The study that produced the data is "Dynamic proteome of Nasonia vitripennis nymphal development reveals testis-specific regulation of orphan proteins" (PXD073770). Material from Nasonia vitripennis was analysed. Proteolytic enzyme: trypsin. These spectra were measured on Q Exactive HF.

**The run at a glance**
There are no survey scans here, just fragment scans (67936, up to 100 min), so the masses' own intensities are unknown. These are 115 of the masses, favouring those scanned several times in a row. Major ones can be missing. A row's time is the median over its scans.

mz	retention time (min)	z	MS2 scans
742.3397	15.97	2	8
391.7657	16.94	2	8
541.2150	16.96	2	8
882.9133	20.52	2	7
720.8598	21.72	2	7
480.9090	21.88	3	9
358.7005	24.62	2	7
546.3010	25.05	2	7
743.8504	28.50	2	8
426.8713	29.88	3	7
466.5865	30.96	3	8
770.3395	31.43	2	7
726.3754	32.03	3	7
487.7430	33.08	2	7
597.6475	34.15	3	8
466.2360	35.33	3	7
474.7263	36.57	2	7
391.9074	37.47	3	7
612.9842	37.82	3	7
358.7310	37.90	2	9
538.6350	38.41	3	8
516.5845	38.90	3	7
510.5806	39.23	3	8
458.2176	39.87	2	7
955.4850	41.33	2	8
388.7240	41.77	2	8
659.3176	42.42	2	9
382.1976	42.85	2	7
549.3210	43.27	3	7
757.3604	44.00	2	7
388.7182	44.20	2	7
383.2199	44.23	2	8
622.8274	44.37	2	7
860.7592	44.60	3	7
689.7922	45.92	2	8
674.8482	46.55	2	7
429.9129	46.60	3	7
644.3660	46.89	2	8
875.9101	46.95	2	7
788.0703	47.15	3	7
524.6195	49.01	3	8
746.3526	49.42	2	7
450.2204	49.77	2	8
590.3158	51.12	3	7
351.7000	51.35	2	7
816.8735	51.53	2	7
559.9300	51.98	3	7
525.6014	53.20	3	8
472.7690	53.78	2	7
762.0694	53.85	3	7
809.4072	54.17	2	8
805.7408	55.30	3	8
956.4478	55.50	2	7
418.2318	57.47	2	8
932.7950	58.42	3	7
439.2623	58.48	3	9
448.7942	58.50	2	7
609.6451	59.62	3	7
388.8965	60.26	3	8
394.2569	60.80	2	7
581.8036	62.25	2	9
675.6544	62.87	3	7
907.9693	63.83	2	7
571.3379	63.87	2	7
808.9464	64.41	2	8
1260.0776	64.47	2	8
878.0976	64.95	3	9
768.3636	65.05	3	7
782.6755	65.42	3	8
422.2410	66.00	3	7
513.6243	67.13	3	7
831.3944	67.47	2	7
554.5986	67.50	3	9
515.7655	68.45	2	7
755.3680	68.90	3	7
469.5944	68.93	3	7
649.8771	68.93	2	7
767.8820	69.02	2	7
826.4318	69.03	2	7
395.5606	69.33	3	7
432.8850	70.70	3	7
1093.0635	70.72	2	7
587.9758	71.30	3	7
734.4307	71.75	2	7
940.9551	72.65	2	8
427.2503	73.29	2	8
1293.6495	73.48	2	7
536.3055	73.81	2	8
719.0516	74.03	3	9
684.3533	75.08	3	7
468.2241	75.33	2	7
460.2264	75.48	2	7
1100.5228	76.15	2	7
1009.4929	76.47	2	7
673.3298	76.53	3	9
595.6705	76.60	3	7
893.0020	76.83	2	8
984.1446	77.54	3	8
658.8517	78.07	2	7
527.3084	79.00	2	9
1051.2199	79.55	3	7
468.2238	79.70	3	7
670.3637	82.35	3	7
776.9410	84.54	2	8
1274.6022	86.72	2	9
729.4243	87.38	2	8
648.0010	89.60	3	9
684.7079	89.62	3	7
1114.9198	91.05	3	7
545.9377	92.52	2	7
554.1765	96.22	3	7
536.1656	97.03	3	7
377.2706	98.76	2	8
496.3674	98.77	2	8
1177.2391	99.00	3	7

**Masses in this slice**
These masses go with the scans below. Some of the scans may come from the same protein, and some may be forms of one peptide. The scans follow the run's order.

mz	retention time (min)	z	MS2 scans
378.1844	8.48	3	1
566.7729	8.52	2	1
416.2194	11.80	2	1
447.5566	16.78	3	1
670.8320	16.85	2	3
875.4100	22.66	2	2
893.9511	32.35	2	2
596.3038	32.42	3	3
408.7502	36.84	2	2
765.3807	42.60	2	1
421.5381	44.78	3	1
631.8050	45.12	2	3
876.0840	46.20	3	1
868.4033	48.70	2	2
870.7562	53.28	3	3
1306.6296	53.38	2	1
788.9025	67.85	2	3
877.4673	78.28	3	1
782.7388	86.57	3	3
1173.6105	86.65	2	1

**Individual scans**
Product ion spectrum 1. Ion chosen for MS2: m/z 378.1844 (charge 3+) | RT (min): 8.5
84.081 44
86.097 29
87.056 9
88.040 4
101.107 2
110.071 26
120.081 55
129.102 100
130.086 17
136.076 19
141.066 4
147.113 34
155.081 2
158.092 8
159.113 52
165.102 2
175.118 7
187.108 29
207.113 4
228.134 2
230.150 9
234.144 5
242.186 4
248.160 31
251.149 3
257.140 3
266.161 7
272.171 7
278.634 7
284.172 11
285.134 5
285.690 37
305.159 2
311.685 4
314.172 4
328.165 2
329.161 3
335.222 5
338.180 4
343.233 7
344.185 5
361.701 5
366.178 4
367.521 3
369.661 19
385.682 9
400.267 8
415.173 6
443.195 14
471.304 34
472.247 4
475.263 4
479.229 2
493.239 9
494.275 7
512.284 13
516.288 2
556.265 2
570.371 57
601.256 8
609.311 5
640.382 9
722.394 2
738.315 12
Sequence: FHRDVDDTK
Est. probability: 99%
From: Spectrin alpha chain (A0A7M7IPM5)
Ion assignments: 84.081 (imm(K-17)), 88.040 (imm(D)), 101.107 (imm(K)), 110.071 (imm(H)), 120.081 (imm(F)), 129.102 (y1-18), 130.086 (y1-17), 147.113 (y1), 230.150 (y2-18), 248.160 (y2), 257.140 (a2), 278.634 (b4^2), 285.134 (b2), 328.165 (b5^2), 329.161 (y8^3), 385.682 (b6^2), 443.195 (b7^2), 493.239 (y8^2), 556.265 (b4)

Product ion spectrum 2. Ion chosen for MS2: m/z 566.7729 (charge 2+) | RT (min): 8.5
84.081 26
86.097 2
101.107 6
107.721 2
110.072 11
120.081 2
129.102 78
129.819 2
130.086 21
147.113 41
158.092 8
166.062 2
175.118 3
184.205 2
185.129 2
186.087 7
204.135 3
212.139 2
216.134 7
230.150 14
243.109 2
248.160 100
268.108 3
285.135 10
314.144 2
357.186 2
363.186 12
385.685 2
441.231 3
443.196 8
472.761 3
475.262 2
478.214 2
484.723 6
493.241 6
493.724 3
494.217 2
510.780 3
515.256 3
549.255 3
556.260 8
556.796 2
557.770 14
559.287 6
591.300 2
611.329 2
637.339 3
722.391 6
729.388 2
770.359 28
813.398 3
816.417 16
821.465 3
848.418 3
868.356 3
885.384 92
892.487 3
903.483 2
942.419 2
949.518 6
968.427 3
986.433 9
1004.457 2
Same neutral mass as scan 1, in a different charge state and at about the same time. Recurring here: that scan's b2, b4, b6^2, b7^2, y1, y2 and y8^2.
Sequence: FHRDVDDTK
Est. probability: 99%
From: Spectrin alpha chain (A0A7M7IPM5)
Ion assignments: 84.081 (imm(K-17)), 101.107 (imm(K)), 110.072 (imm(H)), 120.081 (imm(F)), 129.102 (y1-18), 130.086 (y1-17), 147.113 (y1), 230.150 (y2-18), 248.160 (y2), 285.135 (b2), 363.186 (y3), 385.685 (b6^2), 441.231 (b3), 443.196 (b7^2), 478.214 (y4), 493.241 (y8^2), 493.724 (b8^2), 556.260 (b4), 557.770 (prec-18^2), 770.359 (b6), 848.418 (y7), 868.356 (b7-17), 885.384 (b7), 968.427 (b8-18), 986.433 (b8)

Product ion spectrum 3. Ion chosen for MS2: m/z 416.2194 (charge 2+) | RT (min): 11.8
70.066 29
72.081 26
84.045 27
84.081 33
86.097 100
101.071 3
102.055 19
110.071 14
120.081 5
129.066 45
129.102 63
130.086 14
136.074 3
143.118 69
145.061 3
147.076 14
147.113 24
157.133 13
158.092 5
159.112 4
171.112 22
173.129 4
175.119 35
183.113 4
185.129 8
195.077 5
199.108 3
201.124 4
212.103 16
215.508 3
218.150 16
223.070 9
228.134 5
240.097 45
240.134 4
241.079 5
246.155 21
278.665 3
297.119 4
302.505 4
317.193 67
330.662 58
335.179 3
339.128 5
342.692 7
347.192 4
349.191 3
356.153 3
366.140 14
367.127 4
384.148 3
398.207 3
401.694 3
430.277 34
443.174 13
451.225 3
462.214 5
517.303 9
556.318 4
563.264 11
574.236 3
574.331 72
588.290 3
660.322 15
Sequence: EQGSIAAR
Est. probability: 99%
From: Spectrin alpha chain (A0A7M7IPM5)
Ion assignments: 84.045 (imm(E-18)), 86.097 (imm(L/I)), 101.071 (imm(Q)), 102.055 (a1), 158.092 (y1-17), 175.119 (y1), 240.097 (b2-18), 241.079 (b2-17), 246.155 (y2), 278.665 (y6-18^2), 297.119 (b3-18), 317.193 (y3), 342.692 (y7-18^2), 384.148 (b4-18), 430.277 (y4), 517.303 (y5), 556.318 (y6-18), 574.331 (y6)

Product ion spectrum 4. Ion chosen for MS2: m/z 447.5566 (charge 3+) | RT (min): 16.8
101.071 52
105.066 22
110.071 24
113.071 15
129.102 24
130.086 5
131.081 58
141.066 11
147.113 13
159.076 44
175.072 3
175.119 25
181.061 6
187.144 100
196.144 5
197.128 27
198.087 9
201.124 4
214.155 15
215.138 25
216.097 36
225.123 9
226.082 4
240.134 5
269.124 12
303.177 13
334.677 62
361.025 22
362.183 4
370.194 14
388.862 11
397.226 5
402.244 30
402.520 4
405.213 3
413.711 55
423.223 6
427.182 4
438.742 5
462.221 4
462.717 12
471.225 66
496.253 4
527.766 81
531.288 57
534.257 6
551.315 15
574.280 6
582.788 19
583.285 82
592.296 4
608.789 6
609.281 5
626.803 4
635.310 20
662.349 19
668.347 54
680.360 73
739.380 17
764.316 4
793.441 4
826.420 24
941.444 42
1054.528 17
Sequence: ASQLDSAHEVQR
Est. probability: 99%
From: Spectrin alpha chain (A0A7M7IPM5)
Ion assignments: 101.071 (imm(Q)), 110.071 (imm(H)), 131.081 (a2), 141.066 (b2-18), 159.076 (b2), 175.119 (y1), 198.087 (internal SQ-18), 216.097 (internal SQ), 269.124 (b3-18), 303.177 (y2), 334.677 (y5^2), 370.194 (y6^2), 402.244 (y3), 413.711 (y7^2), 462.221 (y8-18^2), 471.225 (y8^2), 527.766 (y9^2), 531.288 (y4), 582.788 (y10-18^2), 583.285 (y10-17^2), 626.803 (y11-17^2), 635.310 (y11^2), 668.347 (y5), 739.380 (y6), 826.420 (y7), 941.444 (y8), 1054.528 (y9)
Probable co-eluting peptide: TIEKFEK, charge 2, m/z 447.75; its peaks: 147.113 (y1), 215.138 (b2), 423.223 (y3), 551.315 (y4), 680.360 (y5), 793.441 (y6)

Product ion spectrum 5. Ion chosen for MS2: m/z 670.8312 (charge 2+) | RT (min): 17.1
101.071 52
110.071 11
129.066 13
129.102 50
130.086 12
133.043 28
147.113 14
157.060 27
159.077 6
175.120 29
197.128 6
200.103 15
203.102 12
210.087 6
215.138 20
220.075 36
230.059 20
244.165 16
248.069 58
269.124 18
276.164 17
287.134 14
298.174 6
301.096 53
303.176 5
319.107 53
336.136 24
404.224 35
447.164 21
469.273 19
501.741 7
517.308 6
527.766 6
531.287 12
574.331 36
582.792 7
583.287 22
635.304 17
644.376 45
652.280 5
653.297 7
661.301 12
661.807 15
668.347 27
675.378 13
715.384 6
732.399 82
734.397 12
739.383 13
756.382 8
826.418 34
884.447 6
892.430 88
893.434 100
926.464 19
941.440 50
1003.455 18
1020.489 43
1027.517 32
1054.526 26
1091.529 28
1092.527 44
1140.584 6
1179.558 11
Same neutral mass as scan 4, in a different charge state and at about the same time. Recurring here: scan 4's y4, y5, y6, y7, y8, y9, y9^2 and y11^2.
Sequence: ASQLDSAHEVQR
Est. probability: 99%
From: Spectrin alpha chain (A0A7M7IPM5)
Ion assignments: 101.071 (imm(Q)), 110.071 (imm(H)), 159.077 (b2), 175.120 (y1), 269.124 (b3-18), 287.134 (b3), 303.176 (y2), 527.766 (y9^2), 531.287 (y4), 582.792 (y10-18^2), 583.287 (y10-17^2), 635.304 (y11^2), 668.347 (y5), 739.383 (y6), 826.418 (y7), 941.440 (y8), 1054.526 (y9)
Probable co-eluting peptide: C[Carbamidomethyl]SAQC[Carbamidomethyl]GTGIQTR, charge 2, m/z 669.80; its peaks: 248.069 (b2), 276.164 (y2), 319.107 (b3), 404.224 (y3), 447.164 (b4), 517.308 (y4), 574.331 (y5), 675.378 (y6), 732.399 (y7), 892.430 (y8), 1020.489 (y9), 1091.529 (y10)

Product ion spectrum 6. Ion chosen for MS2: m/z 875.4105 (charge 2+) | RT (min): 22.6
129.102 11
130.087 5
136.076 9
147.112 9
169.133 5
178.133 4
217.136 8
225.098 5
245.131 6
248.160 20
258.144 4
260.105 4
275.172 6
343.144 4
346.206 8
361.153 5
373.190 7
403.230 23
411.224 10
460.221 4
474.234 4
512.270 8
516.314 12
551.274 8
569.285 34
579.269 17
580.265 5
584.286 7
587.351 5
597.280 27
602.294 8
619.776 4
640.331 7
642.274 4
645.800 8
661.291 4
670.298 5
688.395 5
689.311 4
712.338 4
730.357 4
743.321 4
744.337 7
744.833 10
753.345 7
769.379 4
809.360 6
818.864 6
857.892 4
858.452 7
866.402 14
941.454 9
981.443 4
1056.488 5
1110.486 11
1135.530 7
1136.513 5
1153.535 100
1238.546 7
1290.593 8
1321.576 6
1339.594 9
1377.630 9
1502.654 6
Sequence: LMQSHPDTAEQTYTK
Est. probability: 99%
From: Spectrin alpha chain (A0A7M7IPM5)
Ion assignments: 129.102 (y1-18), 130.087 (y1-17), 136.076 (imm(Y)), 147.112 (y1), 217.136 (a2), 225.098 (internal SH), 245.131 (b2), 248.160 (y2), 260.105 (internal MQ), 373.190 (b3), 411.224 (y3), 460.221 (b4), 512.270 (y4), 569.285 (a5), 579.269 (b5-18), 597.280 (b5), 619.776 (b11^2), 640.331 (y5), 642.274 (internal PDTAEQ), 645.800 (y11^2), 661.291 (b12-18^2), 670.298 (b12^2), 689.311 (y12^2), 743.321 (b13-17^2), 744.337 (y13-18^2), 744.833 (y13-17^2), 753.345 (y13^2), 809.360 (b7), 818.864 (y14^2), 866.402 (prec-18^2), 941.454 (y8), 981.443 (b9), 1056.488 (y9), 1110.486 (b10), 1135.530 (y10-18), 1136.513 (y10-17), 1153.535 (y10), 1238.546 (b11), 1290.593 (y11), 1321.576 (b12-18), 1339.594 (b12), 1377.630 (y12), 1502.654 (b13)

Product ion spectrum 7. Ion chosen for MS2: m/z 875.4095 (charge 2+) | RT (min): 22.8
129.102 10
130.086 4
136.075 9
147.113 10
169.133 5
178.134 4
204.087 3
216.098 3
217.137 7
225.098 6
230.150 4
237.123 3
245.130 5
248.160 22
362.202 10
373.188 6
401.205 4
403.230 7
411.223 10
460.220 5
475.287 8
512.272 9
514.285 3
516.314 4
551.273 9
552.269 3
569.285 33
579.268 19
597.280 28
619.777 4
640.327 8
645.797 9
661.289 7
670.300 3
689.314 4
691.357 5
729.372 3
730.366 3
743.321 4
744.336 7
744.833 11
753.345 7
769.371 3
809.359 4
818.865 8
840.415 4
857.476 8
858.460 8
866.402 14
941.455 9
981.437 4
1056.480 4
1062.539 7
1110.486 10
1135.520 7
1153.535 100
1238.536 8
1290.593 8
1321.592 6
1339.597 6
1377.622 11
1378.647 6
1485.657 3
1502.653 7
Same precursor as scan 6 and at about the same time. Recurring here: that scan's y9, y10, y11, y11^2, y12, y12^2, y13^2 and y14^2.
Sequence: LMQSHPDTAEQTYTK
Est. probability: 99%
From: Spectrin alpha chain (A0A7M7IPM5)
Ion assignments: 129.102 (y1-18), 130.086 (y1-17), 136.075 (imm(Y)), 147.113 (y1), 216.098 (internal QS), 217.137 (a2), 225.098 (internal SH), 230.150 (y2-18), 245.130 (b2), 248.160 (y2), 373.188 (b3), 411.223 (y3), 460.220 (b4), 512.272 (y4), 569.285 (a5), 579.268 (b5-18), 597.280 (b5), 619.777 (b11^2), 640.327 (y5), 645.797 (y11^2), 661.289 (b12-18^2), 670.300 (b12^2), 689.314 (y12^2), 743.321 (b13-17^2), 744.336 (y13-18^2), 744.833 (y13-17^2), 753.345 (y13^2), 769.371 (y6), 809.359 (b7), 818.865 (y14^2), 840.415 (y7), 866.402 (prec-18^2), 941.455 (y8), 981.437 (b9), 1056.480 (y9), 1110.486 (b10), 1135.520 (y10-18), 1153.535 (y10), 1238.536 (b11), 1290.593 (y11), 1321.592 (b12-18), 1339.597 (b12), 1377.622 (y12), 1502.653 (b13)

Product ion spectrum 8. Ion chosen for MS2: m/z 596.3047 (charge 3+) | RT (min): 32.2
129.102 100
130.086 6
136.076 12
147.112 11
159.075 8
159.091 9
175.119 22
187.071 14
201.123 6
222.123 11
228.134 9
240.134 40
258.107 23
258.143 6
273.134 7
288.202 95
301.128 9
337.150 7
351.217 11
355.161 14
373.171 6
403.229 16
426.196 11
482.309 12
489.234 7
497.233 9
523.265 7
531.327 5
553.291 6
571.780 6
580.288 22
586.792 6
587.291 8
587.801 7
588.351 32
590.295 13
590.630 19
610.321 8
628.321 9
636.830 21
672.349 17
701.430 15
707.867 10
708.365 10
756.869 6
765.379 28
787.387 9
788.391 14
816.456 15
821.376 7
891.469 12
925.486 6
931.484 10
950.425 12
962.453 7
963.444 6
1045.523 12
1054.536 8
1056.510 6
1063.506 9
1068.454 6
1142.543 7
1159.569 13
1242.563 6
Sequence: EKDAALNNDDLGKDLR
Est. probability: 99%
From: Spectrin alpha chain (A0A7M7IPM5)
Ion assignments: 159.075 (internal DA-28), 175.119 (y1), 187.071 (internal DA), 228.134 (internal LN), 240.134 (b2-18), 258.107 (internal DAA), 258.143 (b2), 288.202 (y2), 351.217 (y6^2), 355.161 (b3-18), 373.171 (b3), 403.229 (y3), 426.196 (b4-18), 497.233 (b5-18), 523.265 (y9^2), 531.327 (y4), 553.291 (y15^3), 571.780 (y10-17^2), 580.288 (y10^2), 588.351 (y5), 590.295 (prec-18^3), 590.630 (prec-17^3), 610.321 (b6-18), 628.321 (b6), 636.830 (y11^2), 672.349 (y12^2), 701.430 (y6), 707.867 (y13^2), 708.365 (y13^2 isotope), 756.869 (y14-17^2), 765.379 (y14^2), 816.456 (y7), 931.484 (y8), 1045.523 (y9), 1068.454 (b10-18), 1142.543 (y10-17), 1159.569 (y10)

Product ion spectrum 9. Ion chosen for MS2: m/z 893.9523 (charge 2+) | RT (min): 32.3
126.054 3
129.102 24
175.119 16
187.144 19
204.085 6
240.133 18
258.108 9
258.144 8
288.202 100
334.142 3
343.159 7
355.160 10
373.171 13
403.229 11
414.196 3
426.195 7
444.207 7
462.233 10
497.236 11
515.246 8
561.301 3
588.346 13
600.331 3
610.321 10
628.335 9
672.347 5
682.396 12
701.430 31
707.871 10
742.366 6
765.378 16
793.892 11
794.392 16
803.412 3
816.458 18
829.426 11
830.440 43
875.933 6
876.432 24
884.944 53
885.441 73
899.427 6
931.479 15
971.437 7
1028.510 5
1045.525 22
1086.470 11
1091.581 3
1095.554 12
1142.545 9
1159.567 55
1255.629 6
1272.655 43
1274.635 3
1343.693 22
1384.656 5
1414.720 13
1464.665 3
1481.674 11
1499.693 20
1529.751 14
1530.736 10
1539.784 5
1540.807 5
Same neutral mass as scan 8, in a different charge state and at about the same time. Shared peaks include that scan's y6, y7, y8, y9, y10, y12^2, y13^2 and y14^2.
Sequence: EKDAALNNDDLGKDLR
Est. probability: 99%
From: Spectrin alpha chain (A0A7M7IPM5)
Ion assignments: 175.119 (y1), 240.133 (b2-18), 258.108 (internal DAA), 258.144 (b2), 288.202 (y2), 355.160 (b3-18), 373.171 (b3), 403.229 (y3), 426.195 (b4-18), 444.207 (b4), 497.236 (b5-18), 515.246 (b5), 588.346 (y5), 600.331 (a6), 610.321 (b6-18), 628.335 (b6), 672.347 (y12^2), 701.430 (y6), 707.871 (y13^2), 742.366 (b7), 765.378 (y14^2), 816.458 (y7), 829.426 (y15^2), 884.944 (prec-18^2), 885.441 (prec-17^2), 931.479 (y8), 971.437 (b9), 1028.510 (y9-17), 1045.525 (y9), 1086.470 (b10), 1142.545 (y10-17), 1159.567 (y10), 1255.629 (y11-17), 1272.655 (y11), 1343.693 (y12), 1384.656 (b13), 1414.720 (y13), 1481.674 (b14-18), 1499.693 (b14), 1529.751 (y14)

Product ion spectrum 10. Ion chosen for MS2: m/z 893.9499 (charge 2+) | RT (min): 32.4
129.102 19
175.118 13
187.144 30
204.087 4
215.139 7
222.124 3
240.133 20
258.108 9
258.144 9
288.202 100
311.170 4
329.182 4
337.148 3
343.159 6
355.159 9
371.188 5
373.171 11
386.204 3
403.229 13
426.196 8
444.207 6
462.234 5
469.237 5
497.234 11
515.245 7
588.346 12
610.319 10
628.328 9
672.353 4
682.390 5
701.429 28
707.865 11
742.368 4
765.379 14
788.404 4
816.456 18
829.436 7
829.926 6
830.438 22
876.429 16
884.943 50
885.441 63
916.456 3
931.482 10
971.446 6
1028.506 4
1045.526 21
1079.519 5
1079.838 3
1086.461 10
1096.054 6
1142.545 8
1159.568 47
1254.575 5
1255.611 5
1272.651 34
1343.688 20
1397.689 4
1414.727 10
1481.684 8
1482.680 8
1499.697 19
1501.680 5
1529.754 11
Same precursor as scan 9 and at about the same time. Recurring here: that scan's y10, y11, y12, y12^2, y13, y13^2, y14 and y14^2.
Sequence: EKDAALNNDDLGKDLR
Est. probability: 99%
From: Spectrin alpha chain (A0A7M7IPM5)
Ion assignments: 175.118 (y1), 240.133 (b2-18), 258.108 (internal DAA), 258.144 (b2), 288.202 (y2), 355.159 (b3-18), 373.171 (b3), 386.204 (y3-17), 403.229 (y3), 426.196 (b4-18), 444.207 (b4), 497.234 (b5-18), 515.245 (b5), 588.346 (y5), 610.319 (b6-18), 628.328 (b6), 672.353 (y12^2), 701.429 (y6), 707.865 (y13^2), 742.368 (b7), 765.379 (y14^2), 816.456 (y7), 884.943 (prec-18^2), 885.441 (prec-17^2), 931.482 (y8), 971.446 (b9), 1028.506 (y9-17), 1045.526 (y9), 1086.461 (b10), 1142.545 (y10-17), 1159.568 (y10), 1272.651 (y11), 1343.688 (y12), 1397.689 (y13-17), 1414.727 (y13), 1481.684 (b14-18), 1482.680 (b14-17), 1499.697 (b14), 1529.754 (y14)

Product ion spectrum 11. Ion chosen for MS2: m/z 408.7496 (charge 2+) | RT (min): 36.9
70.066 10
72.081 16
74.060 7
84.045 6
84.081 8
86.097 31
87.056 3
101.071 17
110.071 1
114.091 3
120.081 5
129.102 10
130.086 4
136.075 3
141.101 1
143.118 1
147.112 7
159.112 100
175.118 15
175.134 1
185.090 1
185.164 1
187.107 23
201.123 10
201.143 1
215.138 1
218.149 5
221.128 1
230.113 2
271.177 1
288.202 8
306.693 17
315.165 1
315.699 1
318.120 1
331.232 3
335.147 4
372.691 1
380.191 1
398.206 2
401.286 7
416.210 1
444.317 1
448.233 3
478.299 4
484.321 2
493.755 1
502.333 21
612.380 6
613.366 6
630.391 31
Sequence: SVQTLLR
Est. probability: 98%
From: Spectrin alpha chain (A0A7M7IPM5)
Ion assignments: 72.081 (imm(V)), 74.060 (imm(T)), 84.045 (imm(Q-17)), 86.097 (imm(L/I)), 101.071 (imm(Q)), 159.112 (a2), 175.118 (y1), 187.107 (b2), 215.138 (internal TL), 230.113 (internal QT), 271.177 (y2-17), 288.202 (y2), 306.693 (y5-18^2), 315.165 (b3), 315.699 (y5^2), 398.206 (b4-18), 401.286 (y3), 416.210 (b4), 484.321 (y4-18), 502.333 (y4), 612.380 (y5-18), 613.366 (y5-17), 630.391 (y5)

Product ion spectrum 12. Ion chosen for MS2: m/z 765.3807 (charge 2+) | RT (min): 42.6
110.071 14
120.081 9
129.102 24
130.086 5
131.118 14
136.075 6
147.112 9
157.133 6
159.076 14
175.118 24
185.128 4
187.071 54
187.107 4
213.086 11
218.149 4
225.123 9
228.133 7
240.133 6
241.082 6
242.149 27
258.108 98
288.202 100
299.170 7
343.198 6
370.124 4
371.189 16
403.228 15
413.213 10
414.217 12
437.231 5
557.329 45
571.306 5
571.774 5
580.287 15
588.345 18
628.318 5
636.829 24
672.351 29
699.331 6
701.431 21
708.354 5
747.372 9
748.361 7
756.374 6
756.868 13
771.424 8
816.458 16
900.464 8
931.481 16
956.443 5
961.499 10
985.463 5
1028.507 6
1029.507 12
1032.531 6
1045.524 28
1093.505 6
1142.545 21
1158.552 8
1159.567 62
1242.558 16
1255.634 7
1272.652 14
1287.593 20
Relative to scan 10, the neutral mass is about 257.14 Da lighter. The peaks in common include that scan's y5, y6, y7, y8, y9, y10, y11 and y12^2. Moved by the same mass: that scan's b4 to 187.071 (b2 here), b5 to 258.108 (b3 here), b6 to 371.189 (b4 here), b14 to 1242.558 (b12 here).
Sequence: DAALNNDDLGKDLR
Est. probability: 99%
From: Spectrin alpha chain (A0A7M7IPM5)
Ion assignments: 157.133 (internal AL-28), 159.076 (a2), 175.118 (y1), 185.128 (internal AL), 187.071 (b2), 228.133 (internal LN), 258.108 (b3), 288.202 (y2), 299.170 (internal ALN), 343.198 (a4), 371.189 (b4), 403.228 (y3), 413.213 (internal ALNN), 571.774 (y10-17^2), 580.287 (y10^2), 588.345 (y5), 628.318 (y11-17^2), 636.829 (y11^2), 672.351 (y12^2), 701.431 (y6), 756.374 (prec-18^2), 756.868 (prec-17^2), 816.458 (y7), 931.481 (y8), 1028.507 (y9-17), 1045.524 (y9), 1142.545 (y10-17), 1159.567 (y10), 1242.558 (b12), 1255.634 (y11-17), 1272.652 (y11)

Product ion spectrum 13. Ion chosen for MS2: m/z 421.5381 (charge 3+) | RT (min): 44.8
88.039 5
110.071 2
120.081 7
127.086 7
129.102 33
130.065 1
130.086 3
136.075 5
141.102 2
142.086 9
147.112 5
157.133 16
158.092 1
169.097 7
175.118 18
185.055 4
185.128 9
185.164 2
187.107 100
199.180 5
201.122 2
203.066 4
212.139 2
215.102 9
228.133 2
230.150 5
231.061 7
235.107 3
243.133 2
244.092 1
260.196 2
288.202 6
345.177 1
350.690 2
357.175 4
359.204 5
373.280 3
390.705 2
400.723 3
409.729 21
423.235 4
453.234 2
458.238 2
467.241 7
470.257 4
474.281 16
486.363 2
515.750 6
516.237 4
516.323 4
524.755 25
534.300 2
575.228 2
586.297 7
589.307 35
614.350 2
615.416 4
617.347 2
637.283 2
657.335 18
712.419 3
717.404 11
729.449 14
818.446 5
Sequence: DVDDTKDWIR
Est. probability: 99%
From: Spectrin alpha chain (A0A7M7IPM5)
Ion assignments: 88.039 (a1), 158.092 (y1-17), 175.118 (y1), 187.107 (a2), 203.066 (internal DD-28), 212.139 (internal TK-18), 215.102 (b2), 230.150 (internal TK), 231.061 (internal DD), 288.202 (y2), 345.177 (internal DTK), 350.690 (y5-17^2), 359.204 (y5^2), 400.723 (y6-18^2), 409.729 (y6^2), 458.238 (y7-18^2), 467.241 (y7^2), 474.281 (y3), 515.750 (y8-18^2), 516.237 (y8-17^2), 524.755 (y8^2), 589.307 (y4), 717.404 (y5), 818.446 (y6)

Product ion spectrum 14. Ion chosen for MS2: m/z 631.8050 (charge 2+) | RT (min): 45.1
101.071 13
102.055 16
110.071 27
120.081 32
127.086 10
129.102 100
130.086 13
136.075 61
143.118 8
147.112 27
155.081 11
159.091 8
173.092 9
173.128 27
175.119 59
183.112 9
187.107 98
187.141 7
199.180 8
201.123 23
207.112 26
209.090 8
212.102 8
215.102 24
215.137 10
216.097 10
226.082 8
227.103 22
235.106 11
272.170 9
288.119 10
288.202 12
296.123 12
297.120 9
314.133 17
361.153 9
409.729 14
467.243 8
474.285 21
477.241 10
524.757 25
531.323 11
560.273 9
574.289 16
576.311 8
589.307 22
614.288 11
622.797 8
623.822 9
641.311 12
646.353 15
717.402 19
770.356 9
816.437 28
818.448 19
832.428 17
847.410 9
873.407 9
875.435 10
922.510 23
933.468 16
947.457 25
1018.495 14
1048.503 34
The same neutral mass as scan 13, at another charge and at about the same time. Recurring here: scan 13's y2, y3, y4, y5, y6, y6^2, y7^2 and y8^2.
Sequence: DVDDTKDWIR
Est. probability: 99%
From: Spectrin alpha chain (A0A7M7IPM5)
Ion assignments: 159.091 (imm(W)), 175.119 (y1), 187.107 (a2), 215.102 (b2), 288.202 (y2), 409.729 (y6^2), 467.243 (y7^2), 474.285 (y3), 524.757 (y8^2), 574.289 (y9^2), 589.307 (y4), 622.797 (prec-18^2), 717.402 (y5), 818.448 (y6), 933.468 (y7), 1048.503 (y8)

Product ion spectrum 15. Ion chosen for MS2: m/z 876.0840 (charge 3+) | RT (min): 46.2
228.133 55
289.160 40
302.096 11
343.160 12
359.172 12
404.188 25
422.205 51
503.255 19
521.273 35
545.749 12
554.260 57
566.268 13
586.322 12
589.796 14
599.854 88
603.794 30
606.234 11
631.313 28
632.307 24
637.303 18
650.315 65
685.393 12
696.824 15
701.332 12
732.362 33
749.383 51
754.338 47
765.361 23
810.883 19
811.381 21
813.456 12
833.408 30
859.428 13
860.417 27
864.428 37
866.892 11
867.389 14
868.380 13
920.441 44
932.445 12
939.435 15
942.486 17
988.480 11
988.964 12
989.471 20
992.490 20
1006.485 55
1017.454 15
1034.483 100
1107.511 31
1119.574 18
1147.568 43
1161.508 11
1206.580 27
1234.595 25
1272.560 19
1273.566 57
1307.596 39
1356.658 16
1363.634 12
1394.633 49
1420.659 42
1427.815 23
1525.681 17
Sequence: GKENHAQVQDVGEDLEQVEVM[Oxidation]QK
Est. probability: 99%
From: Spectrin alpha chain (A0A7M7IPM5)
Ion assignments: 302.096 (internal GED), 343.160 (internal VQD), 422.205 (y3), 521.273 (y4), 545.749 (b10-17^2), 554.260 (b10^2), 566.268 (b5), 603.794 (b11^2), 632.307 (b12^2), 637.303 (b6), 650.315 (y5), 696.824 (b13^2), 732.362 (y6-17), 749.383 (y6), 754.338 (b14^2), 765.361 (b7), 810.883 (b15^2), 811.381 (b15^2 isotope), 859.428 (y7-18), 860.417 (y7-17), 864.428 (b8), 866.892 (b16-17^2), 867.389 (b16-17^2 isotope), 939.435 (b17^2), 942.486 (y8-64), 988.480 (y8-18), 988.964 (b18^2), 989.471 (b18^2 isotope), 992.490 (b9), 1006.485 (y8), 1107.511 (b10), 1119.574 (y9), 1206.580 (b11), 1234.595 (y10), 1356.658 (y12-64), 1363.634 (y11), 1420.659 (y12)
Probable co-eluting peptide: INMSC[Carbamidomethyl]INSTTGAVDNR, charge 2, m/z 876.90; its peaks: 228.133 (b2), 289.160 (y2), 359.172 (b3), 404.188 (y3), 503.255 (y4), 606.234 (b5), 631.313 (y6), 833.408 (y8), 920.441 (y9), 1034.483 (y10), 1147.568 (y11), 1307.596 (y12), 1394.633 (y13)

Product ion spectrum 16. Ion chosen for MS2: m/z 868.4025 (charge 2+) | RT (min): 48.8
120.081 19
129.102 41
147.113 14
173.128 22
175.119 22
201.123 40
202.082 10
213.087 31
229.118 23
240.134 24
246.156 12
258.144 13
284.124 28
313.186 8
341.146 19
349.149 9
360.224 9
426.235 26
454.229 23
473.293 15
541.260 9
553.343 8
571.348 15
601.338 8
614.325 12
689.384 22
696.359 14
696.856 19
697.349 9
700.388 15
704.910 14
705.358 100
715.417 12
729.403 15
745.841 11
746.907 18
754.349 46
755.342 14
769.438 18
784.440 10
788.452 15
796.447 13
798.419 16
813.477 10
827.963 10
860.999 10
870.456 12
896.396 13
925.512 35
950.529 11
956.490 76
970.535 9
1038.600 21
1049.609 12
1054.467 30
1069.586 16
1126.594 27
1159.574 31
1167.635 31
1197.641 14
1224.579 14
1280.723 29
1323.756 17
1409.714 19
Sequence: VEPDAGLSAS[Phospho]QQNLAR
Est. probability: 98%
From: Spectrin alpha chain (A0A7M7IPM5)
Ion assignments: 175.119 (y1), 201.123 (a2), 229.118 (b2), 240.134 (internal GLS-18), 246.156 (y2), 258.144 (internal GLS), 284.124 (internal PDA), 341.146 (internal PDAG), 454.229 (internal PDAGL), 541.260 (internal PDAGLS), 601.338 (y5), 705.358 (y14-98^2), 729.403 (y6), 745.841 (y14-17^2), 754.349 (y14^2), 798.419 (y7-98), 896.396 (y7), 956.490 (y9-98), 1054.467 (y9), 1126.594 (y11-98), 1197.641 (y12-98), 1224.579 (y11), 1409.714 (y14-98)

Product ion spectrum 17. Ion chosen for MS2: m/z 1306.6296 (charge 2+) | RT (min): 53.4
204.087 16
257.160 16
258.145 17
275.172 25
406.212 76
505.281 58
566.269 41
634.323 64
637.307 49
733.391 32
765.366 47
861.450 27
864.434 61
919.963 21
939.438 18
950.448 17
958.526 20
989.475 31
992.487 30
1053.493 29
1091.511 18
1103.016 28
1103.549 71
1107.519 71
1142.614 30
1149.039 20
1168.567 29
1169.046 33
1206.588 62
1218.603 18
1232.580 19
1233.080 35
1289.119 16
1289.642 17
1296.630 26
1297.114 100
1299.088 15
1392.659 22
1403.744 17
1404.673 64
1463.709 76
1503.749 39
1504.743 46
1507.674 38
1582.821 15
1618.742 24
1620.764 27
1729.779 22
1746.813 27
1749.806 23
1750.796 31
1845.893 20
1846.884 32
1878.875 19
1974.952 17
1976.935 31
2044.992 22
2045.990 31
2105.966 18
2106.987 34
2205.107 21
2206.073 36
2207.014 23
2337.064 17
Sequence: GKENHAQVQDVGEDLEQVEVMQK as its M+2 isotope
Est. probability: 99%
From: Spectrin alpha chain (A0A7M7IPM5)
Ion assignments: 257.160 (y2-18), 258.145 (y2-17), 275.172 (y2), 406.212 (y3), 505.281 (y4), 566.269 (b5), 634.323 (y5), 637.307 (b6), 733.391 (y6), 765.366 (b7), 861.450 (y7), 864.434 (b8), 939.438 (b17^2), 992.487 (b9), 1053.493 (b19^2), 1103.016 (b20^2), 1107.519 (b10), 1206.588 (b11), 1218.603 (y10), 1232.580 (b22^2), 1233.080 (b22^2 isotope), 1296.630 (prec-18^2), 1297.114 (prec-17^2), 1392.659 (b13), 1404.673 (y12), 1503.749 (y13), 1504.743 (y13 isotope), 1507.674 (b14), 1620.764 (b15), 1729.779 (y15-17), 1746.813 (y15), 1749.806 (b16), 1750.796 (b16 isotope), 1845.893 (y16), 1846.884 (y16 isotope), 1976.935 (b18), 2044.992 (y18), 2045.990 (y18 isotope), 2105.966 (b19), 2106.987 (b19 isotope)

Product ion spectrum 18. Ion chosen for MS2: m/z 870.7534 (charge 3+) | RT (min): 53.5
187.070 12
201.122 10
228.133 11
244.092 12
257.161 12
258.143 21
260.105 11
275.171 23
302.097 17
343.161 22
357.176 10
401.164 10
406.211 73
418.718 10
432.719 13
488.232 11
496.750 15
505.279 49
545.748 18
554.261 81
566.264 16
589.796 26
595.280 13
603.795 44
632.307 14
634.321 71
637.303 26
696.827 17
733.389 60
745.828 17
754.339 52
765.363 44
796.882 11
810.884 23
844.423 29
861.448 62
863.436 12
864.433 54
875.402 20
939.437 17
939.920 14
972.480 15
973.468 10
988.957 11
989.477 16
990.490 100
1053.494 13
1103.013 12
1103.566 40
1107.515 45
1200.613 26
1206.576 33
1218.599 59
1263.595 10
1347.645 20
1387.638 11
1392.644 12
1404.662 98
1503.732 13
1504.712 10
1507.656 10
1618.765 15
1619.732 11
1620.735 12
Against scan 15, this peptide measures about 15.99 Da lighter. Shared peaks include that scan's b11, b11^2, b12^2, b13^2, b14^2, b15^2, b17^2 and b18^2. Shifted by that mass: scan 15's y3 to 406.211, y4 to 505.279, y5 to 634.321, y6 to 733.389, y8 to 990.490.
Sequence: GKENHAQVQDVGEDLEQVEVMQK
Est. probability: 99%
From: Spectrin alpha chain (A0A7M7IPM5)
Ion assignments: 187.070 (internal GE), 228.133 (internal QV), 244.092 (internal EN), 257.161 (y2-18), 258.143 (y2-17), 260.105 (internal MQ), 275.171 (y2), 302.097 (internal GED), 343.161 (internal VQD), 357.176 (internal EQV), 401.164 (internal DVGE), 406.211 (y3), 432.719 (b8^2), 488.232 (b9-17^2), 496.750 (b9^2), 505.279 (y4), 545.748 (b10-17^2), 554.261 (b10^2), 566.264 (b5), 595.280 (b11-17^2), 603.795 (b11^2), 632.307 (b12^2), 634.321 (y5), 637.303 (b6), 696.827 (b13^2), 733.389 (y6), 745.828 (b14-17^2), 754.339 (b14^2), 765.363 (b7), 810.884 (b15^2), 844.423 (y7-17), 861.448 (y7), 864.433 (b8), 875.402 (b16^2), 939.437 (b17^2), 972.480 (y8-18), 973.468 (y8-17), 988.957 (b18^2), 990.490 (y8), 1053.494 (b19^2), 1103.013 (b20^2), 1103.566 (y9), 1107.515 (b10), 1206.576 (b11), 1218.599 (y10), 1263.595 (b12), 1347.645 (y11), 1387.638 (y12-17), 1392.644 (b13), 1404.662 (y12), 1503.732 (y13), 1618.765 (y14)

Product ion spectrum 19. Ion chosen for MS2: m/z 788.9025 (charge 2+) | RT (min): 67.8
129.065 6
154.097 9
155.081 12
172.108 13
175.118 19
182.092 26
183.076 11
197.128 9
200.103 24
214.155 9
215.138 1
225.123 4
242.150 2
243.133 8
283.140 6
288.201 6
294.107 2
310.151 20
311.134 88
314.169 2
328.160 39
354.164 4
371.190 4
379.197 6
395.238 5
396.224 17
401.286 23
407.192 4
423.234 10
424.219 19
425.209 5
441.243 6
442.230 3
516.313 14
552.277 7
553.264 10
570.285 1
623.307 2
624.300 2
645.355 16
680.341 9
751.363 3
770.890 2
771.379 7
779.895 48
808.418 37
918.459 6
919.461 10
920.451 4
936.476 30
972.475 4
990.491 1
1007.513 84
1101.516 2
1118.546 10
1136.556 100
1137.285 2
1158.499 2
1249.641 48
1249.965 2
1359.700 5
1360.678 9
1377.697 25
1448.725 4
Sequence: QAQIEAQYEDLLR
Est. probability: 99%
From: Spectrin alpha chain (A0A7M7IPM5)
Ion assignments: 172.108 (a2), 175.118 (y1), 182.092 (b2-18), 183.076 (b2-17), 200.103 (b2), 214.155 (internal QI-28), 215.138 (internal IE-28), 225.123 (internal IE-18), 242.150 (internal QI), 243.133 (internal IE), 288.201 (y2), 310.151 (b3-18), 311.134 (b3-17), 314.169 (internal IEA), 328.160 (b3), 371.190 (internal QIE), 401.286 (y3), 423.234 (b4-18), 424.219 (b4-17), 441.243 (b4), 442.230 (internal AQIE), 516.313 (y4), 552.277 (b5-18), 553.264 (b5-17), 570.285 (b5), 624.300 (b6-17), 645.355 (y5), 680.341 (y11-18^2), 779.895 (prec-18^2), 808.418 (y6), 918.459 (y7-18), 936.476 (y7), 990.491 (y8-17), 1007.513 (y8), 1118.546 (y9-18), 1136.556 (y9), 1158.499 (b10-18), 1249.641 (y10), 1360.678 (y11-17), 1377.697 (y11), 1448.725 (y12)

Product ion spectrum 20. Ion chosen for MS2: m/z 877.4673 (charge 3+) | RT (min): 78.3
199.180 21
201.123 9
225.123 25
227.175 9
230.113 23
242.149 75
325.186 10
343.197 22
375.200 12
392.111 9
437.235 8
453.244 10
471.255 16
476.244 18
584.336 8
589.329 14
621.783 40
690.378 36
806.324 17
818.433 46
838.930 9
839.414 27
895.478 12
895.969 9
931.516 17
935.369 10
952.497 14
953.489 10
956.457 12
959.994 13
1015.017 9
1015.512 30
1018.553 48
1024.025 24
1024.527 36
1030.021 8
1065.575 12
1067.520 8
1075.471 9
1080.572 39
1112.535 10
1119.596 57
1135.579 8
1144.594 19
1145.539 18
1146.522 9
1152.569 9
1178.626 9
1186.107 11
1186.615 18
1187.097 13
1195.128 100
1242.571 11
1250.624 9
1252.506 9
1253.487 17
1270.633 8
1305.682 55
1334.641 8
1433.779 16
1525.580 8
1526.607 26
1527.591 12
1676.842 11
Sequence: IQTQIQELNEKWTSLQTLTAER
Est. probability: 99%
From: Spectrin alpha chain (A0A7M7IPM5)
Ion assignments: 201.123 (internal SL), 225.123 (b2-17), 230.113 (y4-17^2), 242.149 (b2), 325.186 (b3-18), 343.197 (b3), 375.200 (y3), 453.244 (b4-18), 471.255 (b4), 476.244 (y4), 584.336 (b5), 589.329 (y5), 690.378 (y6), 818.433 (y7), 838.930 (y14^2), 895.478 (y15^2), 931.516 (y8), 959.994 (y16^2), 1015.017 (y17-18^2), 1015.512 (y17-17^2), 1018.553 (y9), 1024.025 (y17^2), 1024.527 (y17^2 isotope), 1080.572 (y18^2), 1119.596 (y10), 1135.579 (y19-18^2), 1144.594 (y19^2), 1186.107 (y20-18^2), 1186.615 (y20-17^2), 1195.128 (y20^2), 1250.624 (y21-17^2), 1305.682 (y11), 1433.779 (y12), 1676.842 (y14)

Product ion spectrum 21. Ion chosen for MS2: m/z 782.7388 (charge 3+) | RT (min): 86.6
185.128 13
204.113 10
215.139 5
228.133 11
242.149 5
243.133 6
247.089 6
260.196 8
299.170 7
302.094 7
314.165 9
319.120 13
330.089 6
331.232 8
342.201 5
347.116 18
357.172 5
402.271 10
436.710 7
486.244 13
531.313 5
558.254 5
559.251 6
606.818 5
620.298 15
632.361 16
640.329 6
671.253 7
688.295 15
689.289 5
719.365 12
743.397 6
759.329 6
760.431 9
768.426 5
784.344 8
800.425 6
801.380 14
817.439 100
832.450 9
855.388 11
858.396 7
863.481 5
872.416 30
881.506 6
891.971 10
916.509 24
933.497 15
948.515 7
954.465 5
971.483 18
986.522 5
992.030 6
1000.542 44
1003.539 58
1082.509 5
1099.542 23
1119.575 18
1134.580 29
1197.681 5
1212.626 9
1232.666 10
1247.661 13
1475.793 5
Sequence: LAEMNEIAVQLMSVGQTEAALK
Est. probability: 99%
From: Spectrin alpha chain (A0A7M7IPM5)
Ion assignments: 185.128 (b2), 215.139 (internal EI-28), 228.133 (internal VQ), 242.149 (internal QL), 243.133 (internal EI), 260.196 (y2), 299.170 (internal AVQ), 331.232 (y3), 402.271 (y4), 531.313 (y5), 559.251 (b5), 632.361 (y6), 688.295 (b6), 743.397 (y7-17), 784.344 (b7-17), 801.380 (b7), 817.439 (y8), 855.388 (b8-17), 872.416 (b8), 916.509 (y9), 954.465 (b9-17), 971.483 (b9), 986.522 (y10-17), 1003.539 (y10), 1082.509 (b10-17), 1099.542 (b10), 1134.580 (y11), 1212.626 (b11), 1247.661 (y12)
Probable co-eluting peptide: WC[Carbamidomethyl]PSLNLDKLWTLVSEQTR, charge 3, m/z 782.74; its peaks: 347.116 (b2), 620.298 (y5), 719.365 (y6), 832.450 (y7), 933.497 (y8), 1119.575 (y9), 1232.666 (y10)

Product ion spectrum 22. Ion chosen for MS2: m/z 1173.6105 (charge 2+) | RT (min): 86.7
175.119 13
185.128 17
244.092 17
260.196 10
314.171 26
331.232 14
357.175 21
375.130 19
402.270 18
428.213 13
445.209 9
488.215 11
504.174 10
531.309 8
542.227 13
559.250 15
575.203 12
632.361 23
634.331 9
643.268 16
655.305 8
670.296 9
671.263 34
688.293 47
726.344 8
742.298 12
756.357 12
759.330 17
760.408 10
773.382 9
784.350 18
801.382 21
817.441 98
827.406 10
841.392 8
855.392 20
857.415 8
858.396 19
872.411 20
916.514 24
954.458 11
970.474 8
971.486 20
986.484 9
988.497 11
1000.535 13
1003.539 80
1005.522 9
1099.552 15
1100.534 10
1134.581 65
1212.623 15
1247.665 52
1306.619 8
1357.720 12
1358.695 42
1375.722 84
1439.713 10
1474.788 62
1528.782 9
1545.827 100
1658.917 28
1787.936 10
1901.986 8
Same neutral mass as scan 21, at another charge and at about the same time. Shared peaks include scan 21's y4, y5, y6, y8, y9, y10, y11 and y12.
Sequence: LAEMNEIAVQLMSVGQTEAALK
Est. probability: 99%
From: Spectrin alpha chain (A0A7M7IPM5)
Ion assignments: 185.128 (b2), 244.092 (internal NE), 260.196 (y2), 314.171 (b3), 331.232 (y3), 357.175 (internal NEI), 375.130 (internal EMN), 402.270 (y4), 428.213 (internal NEIA), 445.209 (b4), 488.215 (internal MNEI), 504.174 (internal EMNE), 531.309 (y5), 542.227 (b5-17), 559.250 (b5), 632.361 (y6), 670.296 (b6-18), 671.263 (b6-17), 688.293 (b6), 760.408 (y7), 773.382 (a7), 784.350 (b7-17), 801.382 (b7), 817.441 (y8), 855.392 (b8-17), 872.411 (b8), 916.514 (y9), 954.458 (b9-17), 971.486 (b9), 1003.539 (y10), 1099.552 (b10), 1134.581 (y11), 1212.623 (b11), 1247.665 (y12), 1357.720 (y13-18), 1358.695 (y13-17), 1375.722 (y13), 1474.788 (y14), 1528.782 (y15-17), 1545.827 (y15), 1658.917 (y16), 1787.936 (y17), 1901.986 (y18)

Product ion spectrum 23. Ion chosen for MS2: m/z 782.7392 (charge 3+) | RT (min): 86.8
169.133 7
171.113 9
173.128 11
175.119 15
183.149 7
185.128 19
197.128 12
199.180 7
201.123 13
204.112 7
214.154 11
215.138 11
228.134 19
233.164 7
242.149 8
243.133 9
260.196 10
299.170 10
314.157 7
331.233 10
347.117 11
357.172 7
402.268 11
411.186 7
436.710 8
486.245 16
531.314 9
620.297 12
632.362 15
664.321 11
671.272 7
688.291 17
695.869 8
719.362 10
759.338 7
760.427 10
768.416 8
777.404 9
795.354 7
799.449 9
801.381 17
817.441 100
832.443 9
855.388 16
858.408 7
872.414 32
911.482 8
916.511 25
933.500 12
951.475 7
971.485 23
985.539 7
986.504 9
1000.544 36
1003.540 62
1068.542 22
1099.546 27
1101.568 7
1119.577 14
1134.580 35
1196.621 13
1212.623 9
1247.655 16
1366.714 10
The same precursor as scan 21 and at about the same time. Recurring here: that scan's y4, y5, y6, y8, y9, y10, y11 and y12.
Sequence: LAEMNEIAVQLMSVGQTEAALK
Est. probability: 99%
From: Spectrin alpha chain (A0A7M7IPM5)
Ion assignments: 171.113 (internal AV), 185.128 (b2), 214.154 (internal QL-28), 215.138 (internal EI-28), 228.134 (internal VQ), 242.149 (internal QL), 243.133 (internal EI), 260.196 (y2), 299.170 (internal AVQ), 331.233 (y3), 402.268 (y4), 531.314 (y5), 632.362 (y6), 671.272 (b6-17), 688.291 (b6), 760.427 (y7), 801.381 (b7), 817.441 (y8), 855.388 (b8-17), 872.414 (b8), 916.511 (y9), 971.485 (b9), 985.539 (y10-18), 986.504 (y10-17), 1003.540 (y10), 1099.546 (b10), 1134.580 (y11), 1212.623 (b11), 1247.655 (y12)
Probable co-eluting peptide: WC[Carbamidomethyl]PSLNLDKLWTLVSEQTR, charge 3, m/z 782.74; its peaks: 175.119 (y1), 347.117 (b2), 620.297 (y5), 719.362 (y6), 933.500 (y8), 1119.577 (y9)

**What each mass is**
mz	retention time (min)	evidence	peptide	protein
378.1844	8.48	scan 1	FHRDVDDTK	Spectrin alpha chain (A0A7M7IPM5)
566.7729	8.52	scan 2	FHRDVDDTK	Spectrin alpha chain (A0A7M7IPM5)
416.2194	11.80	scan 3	EQGSIAAR	Spectrin alpha chain (A0A7M7IPM5)
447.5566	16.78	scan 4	ASQLDSAHEVQR	Spectrin alpha chain (A0A7M7IPM5)
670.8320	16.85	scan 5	ASQLDSAHEVQR	Spectrin alpha chain (A0A7M7IPM5)
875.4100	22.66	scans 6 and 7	LMQSHPDTAEQTYTK	Spectrin alpha chain (A0A7M7IPM5)
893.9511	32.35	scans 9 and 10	EKDAALNNDDLGKDLR	Spectrin alpha chain (A0A7M7IPM5)
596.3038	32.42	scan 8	EKDAALNNDDLGKDLR	Spectrin alpha chain (A0A7M7IPM5)
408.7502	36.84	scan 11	SVQTLLR	Spectrin alpha chain (A0A7M7IPM5)
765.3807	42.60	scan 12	DAALNNDDLGKDLR	Spectrin alpha chain (A0A7M7IPM5)
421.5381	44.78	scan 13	DVDDTKDWIR	Spectrin alpha chain (A0A7M7IPM5)
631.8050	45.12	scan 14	DVDDTKDWIR	Spectrin alpha chain (A0A7M7IPM5)
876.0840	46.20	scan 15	GKENHAQVQDVGEDLEQVEVM[Oxidation]QK	Spectrin alpha chain (A0A7M7IPM5)
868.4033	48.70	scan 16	VEPDAGLSAS[Phospho]QQNLAR	Spectrin alpha chain (A0A7M7IPM5)
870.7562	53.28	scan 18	GKENHAQVQDVGEDLEQVEVMQK	Spectrin alpha chain (A0A7M7IPM5)
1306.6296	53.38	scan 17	GKENHAQVQDVGEDLEQVEVMQK as its M+2 isotope	Spectrin alpha chain (A0A7M7IPM5)
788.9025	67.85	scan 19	QAQIEAQYEDLLR	Spectrin alpha chain (A0A7M7IPM5)
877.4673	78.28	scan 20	IQTQIQELNEKWTSLQTLTAER	Spectrin alpha chain (A0A7M7IPM5)
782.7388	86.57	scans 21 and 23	LAEMNEIAVQLMSVGQTEAALK	Spectrin alpha chain (A0A7M7IPM5)
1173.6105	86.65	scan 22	LAEMNEIAVQLMSVGQTEAALK	Spectrin alpha chain (A0A7M7IPM5)

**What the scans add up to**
- Scans 1, 2, 3, 4, 5, 6, 7, 8, 9, 10, 11, 12, 13, 14, 15, 16, 17, 18, 19, 20, 21, 22 and 23: 13 peptides of Spectrin alpha chain (A0A7M7IPM5). These scans cover residues 1029-1065, 1096-1118, 1134-1225 and 1251-1265 of its 2436 residues.